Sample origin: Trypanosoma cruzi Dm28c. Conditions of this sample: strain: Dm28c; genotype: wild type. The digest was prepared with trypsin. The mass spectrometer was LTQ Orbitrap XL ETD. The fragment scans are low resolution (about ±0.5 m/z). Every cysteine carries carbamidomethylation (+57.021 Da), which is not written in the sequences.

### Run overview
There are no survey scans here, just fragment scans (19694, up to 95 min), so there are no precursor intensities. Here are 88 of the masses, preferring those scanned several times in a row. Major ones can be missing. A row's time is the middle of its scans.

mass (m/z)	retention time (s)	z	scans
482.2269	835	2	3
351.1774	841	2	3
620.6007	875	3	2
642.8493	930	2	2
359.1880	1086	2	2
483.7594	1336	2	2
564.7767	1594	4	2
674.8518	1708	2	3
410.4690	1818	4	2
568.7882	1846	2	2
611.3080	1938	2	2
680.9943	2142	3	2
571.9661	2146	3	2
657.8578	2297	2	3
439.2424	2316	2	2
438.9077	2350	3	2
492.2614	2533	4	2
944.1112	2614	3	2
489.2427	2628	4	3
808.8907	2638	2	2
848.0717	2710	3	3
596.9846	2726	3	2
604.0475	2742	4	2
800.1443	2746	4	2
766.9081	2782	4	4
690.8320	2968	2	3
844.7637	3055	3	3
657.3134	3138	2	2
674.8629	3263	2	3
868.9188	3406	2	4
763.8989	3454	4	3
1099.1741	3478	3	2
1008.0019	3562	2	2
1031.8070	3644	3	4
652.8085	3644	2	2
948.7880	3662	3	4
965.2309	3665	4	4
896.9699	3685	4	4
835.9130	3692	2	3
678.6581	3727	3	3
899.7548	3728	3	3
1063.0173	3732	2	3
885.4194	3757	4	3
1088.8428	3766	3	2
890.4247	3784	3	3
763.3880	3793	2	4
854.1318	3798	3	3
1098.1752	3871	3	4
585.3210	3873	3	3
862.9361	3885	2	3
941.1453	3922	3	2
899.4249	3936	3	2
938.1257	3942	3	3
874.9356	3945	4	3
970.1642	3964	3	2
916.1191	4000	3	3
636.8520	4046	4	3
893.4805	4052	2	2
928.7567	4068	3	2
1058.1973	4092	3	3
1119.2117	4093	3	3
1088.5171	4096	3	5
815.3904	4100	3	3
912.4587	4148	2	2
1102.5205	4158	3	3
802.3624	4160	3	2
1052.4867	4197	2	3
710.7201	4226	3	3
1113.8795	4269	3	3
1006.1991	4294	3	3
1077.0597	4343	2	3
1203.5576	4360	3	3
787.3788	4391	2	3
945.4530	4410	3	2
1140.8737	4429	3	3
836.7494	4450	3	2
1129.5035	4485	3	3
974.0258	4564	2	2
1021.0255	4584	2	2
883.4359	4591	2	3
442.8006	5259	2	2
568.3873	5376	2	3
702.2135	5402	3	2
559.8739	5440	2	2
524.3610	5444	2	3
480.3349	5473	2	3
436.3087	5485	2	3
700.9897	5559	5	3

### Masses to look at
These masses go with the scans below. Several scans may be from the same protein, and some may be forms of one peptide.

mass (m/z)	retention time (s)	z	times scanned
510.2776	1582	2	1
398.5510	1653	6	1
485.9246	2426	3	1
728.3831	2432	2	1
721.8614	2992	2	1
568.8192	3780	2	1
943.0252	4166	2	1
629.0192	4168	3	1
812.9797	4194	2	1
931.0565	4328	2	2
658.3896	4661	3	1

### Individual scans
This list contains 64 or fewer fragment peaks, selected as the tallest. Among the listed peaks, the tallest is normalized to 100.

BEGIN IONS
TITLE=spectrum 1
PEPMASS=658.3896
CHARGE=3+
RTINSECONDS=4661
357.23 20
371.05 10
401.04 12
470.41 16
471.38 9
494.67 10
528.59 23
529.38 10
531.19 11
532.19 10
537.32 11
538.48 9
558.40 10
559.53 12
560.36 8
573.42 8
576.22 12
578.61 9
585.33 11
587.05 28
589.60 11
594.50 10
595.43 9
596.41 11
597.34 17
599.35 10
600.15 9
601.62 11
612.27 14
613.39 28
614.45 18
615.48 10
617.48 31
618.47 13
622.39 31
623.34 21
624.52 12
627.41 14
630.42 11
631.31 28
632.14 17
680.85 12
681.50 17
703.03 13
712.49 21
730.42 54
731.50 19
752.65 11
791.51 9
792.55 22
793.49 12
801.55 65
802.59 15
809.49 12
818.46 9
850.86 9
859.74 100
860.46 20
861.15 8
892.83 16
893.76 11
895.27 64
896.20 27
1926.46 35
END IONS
Sequence: AIAPLFVPTYVALM[Oxidation]IPIK, very strong, 99%
Annotation: {"357.23": "y3", "470.41": "y4", "528.59": "b10-H2O^2+", "537.32": "b10^2+", "587.05": "b11^2+", "599.35": "y5-H2O", "613.39": "b6", "617.48": "y5", "618.47": "y5 iso1", "622.39": "b12^2+", "631.31": "y11^2+", "680.85": "y12^2+", "712.49": "b7", "730.42": "y6", "731.50": "y6 iso1", "752.65": "b14^2+", "791.51": "b8-H2O", "801.55": "y7", "802.59": "y7 iso1", "809.49": "b8", "859.74": "y15^2+", "895.27": "y16^2+"}

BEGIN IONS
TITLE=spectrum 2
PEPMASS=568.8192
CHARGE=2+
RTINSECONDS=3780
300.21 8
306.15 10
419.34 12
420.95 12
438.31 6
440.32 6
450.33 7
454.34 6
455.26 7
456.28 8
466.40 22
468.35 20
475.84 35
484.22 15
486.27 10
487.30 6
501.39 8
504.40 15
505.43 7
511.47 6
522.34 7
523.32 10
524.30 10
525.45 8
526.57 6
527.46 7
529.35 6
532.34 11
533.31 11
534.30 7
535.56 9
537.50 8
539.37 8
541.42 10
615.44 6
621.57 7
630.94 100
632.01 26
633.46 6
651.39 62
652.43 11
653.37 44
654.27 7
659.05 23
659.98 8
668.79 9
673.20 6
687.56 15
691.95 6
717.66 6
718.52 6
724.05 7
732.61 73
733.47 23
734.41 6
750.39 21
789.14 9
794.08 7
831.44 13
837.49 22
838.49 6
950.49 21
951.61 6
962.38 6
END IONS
Sequence: SVLSVFDTLR, very strong, 99%
Annotation: {"300.21": "b3", "419.34": "y7^2+", "468.35": "b5-H2O", "475.84": "y8^2+", "486.27": "b5 or y4-H2O", "504.40": "y4", "505.43": "y4 iso1", "615.44": "b6-H2O", "651.39": "y5", "652.43": "y5 iso1", "750.39": "y6", "831.44": "b8-H2O", "837.49": "y7", "838.49": "y7 iso1", "950.49": "y8", "951.61": "y8 iso1"}

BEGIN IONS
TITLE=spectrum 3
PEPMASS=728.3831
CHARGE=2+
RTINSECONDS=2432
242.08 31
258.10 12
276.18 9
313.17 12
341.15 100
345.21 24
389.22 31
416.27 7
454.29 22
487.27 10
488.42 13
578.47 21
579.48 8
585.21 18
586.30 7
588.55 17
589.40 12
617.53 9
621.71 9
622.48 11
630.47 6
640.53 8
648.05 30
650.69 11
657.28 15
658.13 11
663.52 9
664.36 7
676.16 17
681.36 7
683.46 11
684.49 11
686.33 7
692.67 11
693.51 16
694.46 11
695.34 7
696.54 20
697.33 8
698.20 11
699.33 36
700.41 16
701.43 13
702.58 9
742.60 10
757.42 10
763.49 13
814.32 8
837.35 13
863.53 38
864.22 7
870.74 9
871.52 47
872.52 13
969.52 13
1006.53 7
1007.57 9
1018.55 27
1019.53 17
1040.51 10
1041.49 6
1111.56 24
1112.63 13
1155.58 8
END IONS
Sequence: AAASHFGDLVAAPTK, very strong, 99%
Annotation: {"345.21": "y3", "416.27": "y4", "487.27": "y5", "578.47": "y11^2+", "585.21": "b6", "681.36": "y7-H2O", "699.33": "y7", "700.41": "y7 iso1", "757.42": "b8", "814.32": "y8", "871.52": "y9", "872.52": "y9 iso1", "969.52": "b10", "1018.55": "y10", "1019.53": "y10 iso1", "1040.51": "b11", "1041.49": "b11 iso1", "1111.56": "b12", "1112.63": "b12 iso1", "1155.58": "y11"}

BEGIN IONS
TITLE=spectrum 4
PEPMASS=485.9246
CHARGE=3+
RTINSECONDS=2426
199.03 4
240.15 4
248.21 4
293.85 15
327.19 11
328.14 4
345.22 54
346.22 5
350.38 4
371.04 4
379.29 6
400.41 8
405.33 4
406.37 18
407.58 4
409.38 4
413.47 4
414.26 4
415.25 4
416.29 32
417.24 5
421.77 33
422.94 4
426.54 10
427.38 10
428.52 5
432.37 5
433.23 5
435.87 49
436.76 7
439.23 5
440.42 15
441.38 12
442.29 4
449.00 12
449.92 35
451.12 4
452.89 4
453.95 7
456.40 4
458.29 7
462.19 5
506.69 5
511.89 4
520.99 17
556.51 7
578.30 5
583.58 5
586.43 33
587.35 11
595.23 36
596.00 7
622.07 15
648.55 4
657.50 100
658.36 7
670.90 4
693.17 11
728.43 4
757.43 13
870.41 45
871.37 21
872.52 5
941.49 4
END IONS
The same neutral mass as scan 3, in a different charge state and at about the same time. The peaks in common include that scan's b8, y3, y4 and y11^2+.
Sequence: AAASHFGDLVAAPTK, very strong, 99%
Annotation: {"248.21": "y2", "293.85": "y6^2+", "327.19": "y3-H2O", "345.22": "y3", "350.38": "y7^2+", "379.29": "b8^2+", "416.29": "y4", "417.24": "y4 iso1", "435.87": "b9^2+", "520.99": "b11^2+", "578.30": "y11^2+", "586.43": "y6", "587.35": "y6 iso1", "622.07": "y12^2+", "657.50": "y13^2+", "693.17": "y14^2+", "757.43": "b8", "870.41": "b9", "871.37": "b9 iso1"}

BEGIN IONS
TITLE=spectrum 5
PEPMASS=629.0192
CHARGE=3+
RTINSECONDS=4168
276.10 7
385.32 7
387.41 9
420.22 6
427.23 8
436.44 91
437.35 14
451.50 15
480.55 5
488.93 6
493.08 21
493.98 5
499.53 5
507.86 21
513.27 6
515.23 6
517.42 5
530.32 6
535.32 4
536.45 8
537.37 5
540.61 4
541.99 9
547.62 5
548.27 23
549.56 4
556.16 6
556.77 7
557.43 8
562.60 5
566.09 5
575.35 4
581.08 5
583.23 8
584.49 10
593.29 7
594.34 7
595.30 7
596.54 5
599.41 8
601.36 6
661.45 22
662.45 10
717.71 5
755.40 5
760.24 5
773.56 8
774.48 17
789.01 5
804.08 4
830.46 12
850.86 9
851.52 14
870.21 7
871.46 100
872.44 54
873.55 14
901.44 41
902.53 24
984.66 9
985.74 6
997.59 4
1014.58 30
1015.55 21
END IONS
Sequence: AIAEQLFQLPLIQSGEK, very strong, 99%
Annotation: {"276.10": "y2", "385.32": "b4", "420.22": "y4", "436.44": "y8^2+", "451.50": "b8^2+", "493.08": "y9^2+", "507.86": "b9^2+", "513.27": "b5", "530.32": "y5-H2O", "548.27": "y5", "661.45": "y6", "662.45": "y6 iso1", "755.40": "b7-H2O", "773.56": "b7", "774.48": "y7", "850.86": "y15^2+", "871.46": "y8", "872.44": "y8 iso1", "901.44": "b8", "902.53": "b8 iso1", "984.66": "y9", "985.74": "y9 iso1", "1014.58": "b9", "1015.55": "b9 iso1"}

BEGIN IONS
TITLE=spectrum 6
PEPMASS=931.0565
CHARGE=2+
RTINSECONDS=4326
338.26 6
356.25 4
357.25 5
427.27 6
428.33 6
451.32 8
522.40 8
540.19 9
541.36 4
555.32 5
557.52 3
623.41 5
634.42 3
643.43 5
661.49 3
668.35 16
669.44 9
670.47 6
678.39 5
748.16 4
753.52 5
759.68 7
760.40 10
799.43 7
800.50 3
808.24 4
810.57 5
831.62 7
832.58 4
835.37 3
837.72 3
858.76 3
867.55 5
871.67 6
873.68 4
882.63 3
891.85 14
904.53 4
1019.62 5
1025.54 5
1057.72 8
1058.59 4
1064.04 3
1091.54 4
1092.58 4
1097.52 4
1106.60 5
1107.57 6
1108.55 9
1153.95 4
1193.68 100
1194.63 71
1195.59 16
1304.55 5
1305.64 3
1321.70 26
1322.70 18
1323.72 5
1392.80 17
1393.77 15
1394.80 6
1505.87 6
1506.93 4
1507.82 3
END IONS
Sequence: EILLAQPALLELEAPIK, very strong, 99%
Annotation: {"338.26": "b3-H2O", "356.25": "b3", "357.25": "y3", "428.33": "y4", "451.32": "b4-H2O", "522.40": "b5-H2O", "540.19": "b5 or y5-NH3", "661.49": "y12^2+", "668.35": "b6", "669.44": "b6 iso1", "753.52": "y14^2+", "799.43": "y7", "800.50": "y7 iso1", "1025.54": "y9", "1193.68": "y11", "1194.63": "y11 iso1", "1321.70": "y12", "1322.70": "y12 iso1", "1392.80": "y13", "1393.77": "y13 iso1", "1505.87": "y14", "1506.93": "y14 iso1"}

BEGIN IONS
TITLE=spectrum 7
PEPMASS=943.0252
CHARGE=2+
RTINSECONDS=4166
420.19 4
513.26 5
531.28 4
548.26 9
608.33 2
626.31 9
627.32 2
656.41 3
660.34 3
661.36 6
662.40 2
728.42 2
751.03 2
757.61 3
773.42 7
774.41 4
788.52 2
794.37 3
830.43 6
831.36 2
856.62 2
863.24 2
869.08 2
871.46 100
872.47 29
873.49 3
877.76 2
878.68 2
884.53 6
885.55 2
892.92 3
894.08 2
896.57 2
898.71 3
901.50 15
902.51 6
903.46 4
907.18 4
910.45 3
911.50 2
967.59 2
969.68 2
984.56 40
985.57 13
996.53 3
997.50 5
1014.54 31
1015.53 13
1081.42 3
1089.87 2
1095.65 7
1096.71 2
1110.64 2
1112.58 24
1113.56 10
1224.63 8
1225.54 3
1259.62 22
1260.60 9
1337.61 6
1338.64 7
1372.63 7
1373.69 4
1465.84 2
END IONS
Same neutral mass as scan 5, in a different charge state and at about the same time. The peaks in common include scan 5's b8, b9, y4, y5, y6, y7, y8 and y9.
Sequence: AIAEQLFQLPLIQSGEK, very strong, 99%
Annotation: {"420.19": "y4", "513.26": "b5", "531.28": "y5-NH3", "548.26": "y5", "608.33": "b6-H2O", "626.31": "b6", "627.32": "b6 iso1", "661.36": "y6", "662.40": "y6 iso1", "751.03": "y13^2+", "773.42": "b7", "774.41": "y7", "871.46": "y8", "872.47": "y8 iso1", "884.53": "b8-NH3", "885.55": "b8-NH3 iso1", "901.50": "b8", "902.51": "b8 iso1", "967.59": "y9-NH3", "984.56": "y9", "985.57": "y9 iso1", "996.53": "b9-H2O", "997.50": "b9-NH3", "1014.54": "b9", "1015.53": "b9 iso1", "1095.65": "y10-NH3", "1096.71": "y10-NH3 iso1", "1112.58": "y10", "1113.56": "y10 iso1", "1224.63": "b11", "1225.54": "b11 iso1", "1259.62": "y11", "1260.60": "y11 iso1", "1465.84": "b13"}

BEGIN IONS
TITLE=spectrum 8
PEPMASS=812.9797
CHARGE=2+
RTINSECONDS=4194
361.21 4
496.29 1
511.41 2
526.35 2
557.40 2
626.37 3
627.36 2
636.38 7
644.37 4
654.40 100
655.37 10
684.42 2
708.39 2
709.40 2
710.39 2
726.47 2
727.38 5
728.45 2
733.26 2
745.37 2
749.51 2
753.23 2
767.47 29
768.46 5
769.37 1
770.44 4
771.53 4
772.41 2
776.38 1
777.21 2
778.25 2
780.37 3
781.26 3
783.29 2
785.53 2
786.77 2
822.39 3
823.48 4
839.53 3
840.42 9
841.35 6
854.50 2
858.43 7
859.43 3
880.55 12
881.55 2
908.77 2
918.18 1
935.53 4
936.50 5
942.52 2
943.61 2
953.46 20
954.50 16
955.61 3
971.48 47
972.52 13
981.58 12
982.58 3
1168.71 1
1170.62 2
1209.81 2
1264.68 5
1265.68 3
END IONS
Sequence: NSLTDLTLIPPVLTK, very strong, 99%
Annotation: {"361.21": "y3", "626.37": "b6-H2O", "636.38": "y6-H2O", "644.37": "b6", "654.40": "y6", "655.37": "y6 iso1", "727.38": "b7-H2O", "728.45": "b7-H2O iso1", "745.37": "b7", "767.47": "y7", "768.46": "y7 iso1", "840.42": "b8-H2O", "858.43": "b8", "859.43": "b8 iso1", "880.55": "y8", "881.55": "y8 iso1", "943.61": "a9", "953.46": "b9-H2O", "971.48": "b9", "972.52": "b9 iso1", "981.58": "y9", "982.58": "y9 iso1", "1209.81": "y11", "1264.68": "b12", "1265.68": "b12 iso1"}

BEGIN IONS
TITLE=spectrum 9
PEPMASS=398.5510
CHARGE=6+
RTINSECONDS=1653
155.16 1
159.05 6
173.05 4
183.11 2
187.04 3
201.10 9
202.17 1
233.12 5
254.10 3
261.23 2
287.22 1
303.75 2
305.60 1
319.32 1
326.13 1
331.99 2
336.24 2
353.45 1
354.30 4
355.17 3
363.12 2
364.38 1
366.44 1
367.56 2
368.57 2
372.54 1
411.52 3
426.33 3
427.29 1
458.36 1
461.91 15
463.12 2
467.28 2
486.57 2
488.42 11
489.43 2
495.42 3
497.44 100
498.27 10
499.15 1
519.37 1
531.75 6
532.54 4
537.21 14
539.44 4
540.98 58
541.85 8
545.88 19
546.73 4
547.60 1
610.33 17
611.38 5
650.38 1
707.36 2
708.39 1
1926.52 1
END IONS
Sequence: unassigned

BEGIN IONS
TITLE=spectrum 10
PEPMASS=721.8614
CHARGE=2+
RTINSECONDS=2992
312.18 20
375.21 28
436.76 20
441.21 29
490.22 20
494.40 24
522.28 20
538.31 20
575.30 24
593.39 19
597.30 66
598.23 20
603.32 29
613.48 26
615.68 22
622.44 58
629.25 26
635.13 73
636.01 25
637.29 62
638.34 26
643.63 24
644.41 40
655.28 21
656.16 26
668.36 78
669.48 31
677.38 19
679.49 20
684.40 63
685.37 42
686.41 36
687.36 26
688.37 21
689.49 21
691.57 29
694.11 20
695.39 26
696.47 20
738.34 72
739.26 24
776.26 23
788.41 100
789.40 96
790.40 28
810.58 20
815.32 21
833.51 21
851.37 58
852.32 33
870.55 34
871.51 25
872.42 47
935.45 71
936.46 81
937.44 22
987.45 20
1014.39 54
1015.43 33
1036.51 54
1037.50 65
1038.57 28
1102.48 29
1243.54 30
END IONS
Sequence: GVSYTFGQDIVEK, very strong, 99%
Annotation: {"375.21": "y3", "490.22": "b5-H2O", "603.32": "y5", "637.29": "b6-H2O", "638.34": "b6-H2O iso1", "655.28": "b6", "788.41": "y7", "935.45": "y8", "1036.51": "y9"}

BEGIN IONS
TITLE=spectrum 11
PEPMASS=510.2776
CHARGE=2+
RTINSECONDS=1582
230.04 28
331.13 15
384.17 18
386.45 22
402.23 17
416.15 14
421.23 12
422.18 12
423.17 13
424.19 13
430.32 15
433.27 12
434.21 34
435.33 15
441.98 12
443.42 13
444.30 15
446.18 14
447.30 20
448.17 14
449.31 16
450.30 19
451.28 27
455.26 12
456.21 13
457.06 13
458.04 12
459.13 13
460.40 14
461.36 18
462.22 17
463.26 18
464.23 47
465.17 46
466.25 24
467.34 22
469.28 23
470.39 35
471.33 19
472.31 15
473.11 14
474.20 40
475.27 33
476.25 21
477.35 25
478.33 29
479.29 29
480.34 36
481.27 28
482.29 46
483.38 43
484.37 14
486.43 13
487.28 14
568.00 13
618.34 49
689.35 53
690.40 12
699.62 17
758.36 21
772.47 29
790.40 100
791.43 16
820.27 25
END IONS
Sequence: TQTAIATASR, very strong, 98%
Annotation: {"230.04": "b2", "331.13": "b3", "384.17": "b4-H2O", "402.23": "b4", "416.15": "y4-H2O", "434.21": "y4", "618.34": "y6", "689.35": "y7", "690.40": "y7 iso1", "758.36": "b8", "790.40": "y8", "791.43": "y8 iso1"}

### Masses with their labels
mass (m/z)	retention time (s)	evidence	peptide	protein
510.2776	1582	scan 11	TQTAIATASR	Phosphoribosylpyrophosphate synthetase (V5BUT4)
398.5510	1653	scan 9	no label	-
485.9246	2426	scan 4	AAASHFGDLVAAPTK	a variant or close relative of Putative mitochondrial processing peptidase, beta subunit (A0A2V2W2S1)
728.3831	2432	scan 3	AAASHFGDLVAAPTK	a variant or close relative of Putative mitochondrial processing peptidase, beta subunit (A0A2V2W2S1)
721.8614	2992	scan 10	GVSYTFGQDIVEK	Serine/threonine-protein phosphatase (V5BKU4)
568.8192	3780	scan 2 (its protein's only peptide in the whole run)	SVLSVFDTLR	Uncharacterized protein (V5BGF3) (rests on one peptide)
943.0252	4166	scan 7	AIAEQLFQLPLIQSGEK	Phosphoribosylpyrophosphate synthetase (V5BUT4)
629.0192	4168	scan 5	AIAEQLFQLPLIQSGEK	Phosphoribosylpyrophosphate synthetase (V5BUT4)
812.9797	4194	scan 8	NSLTDLTLIPPVLTK	Phosphoribosylpyrophosphate synthetase (V5BUT4)
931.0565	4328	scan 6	EILLAQPALLELEAPIK	Serine/threonine-protein phosphatase (V5BKU4)
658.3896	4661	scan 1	AIAPLFVPTYVALM[Oxidation]IPIK	Phosphoribosylpyrophosphate synthetase (V5BUT4)

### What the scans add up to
- Scans 1, 5, 7, 8 and 11: 4 peptides of Phosphoribosylpyrophosphate synthetase (TCDM_02885, V5BUT4). These scans cover residues 424-455, 674-691 and 784-793 of its 883 residues.
- Scans 6 and 10: 2 peptides of Serine/threonine-protein phosphatase (TCDM_04570, V5BKU4). These scans cover residues 40-56 and 218-230 of its 303 residues.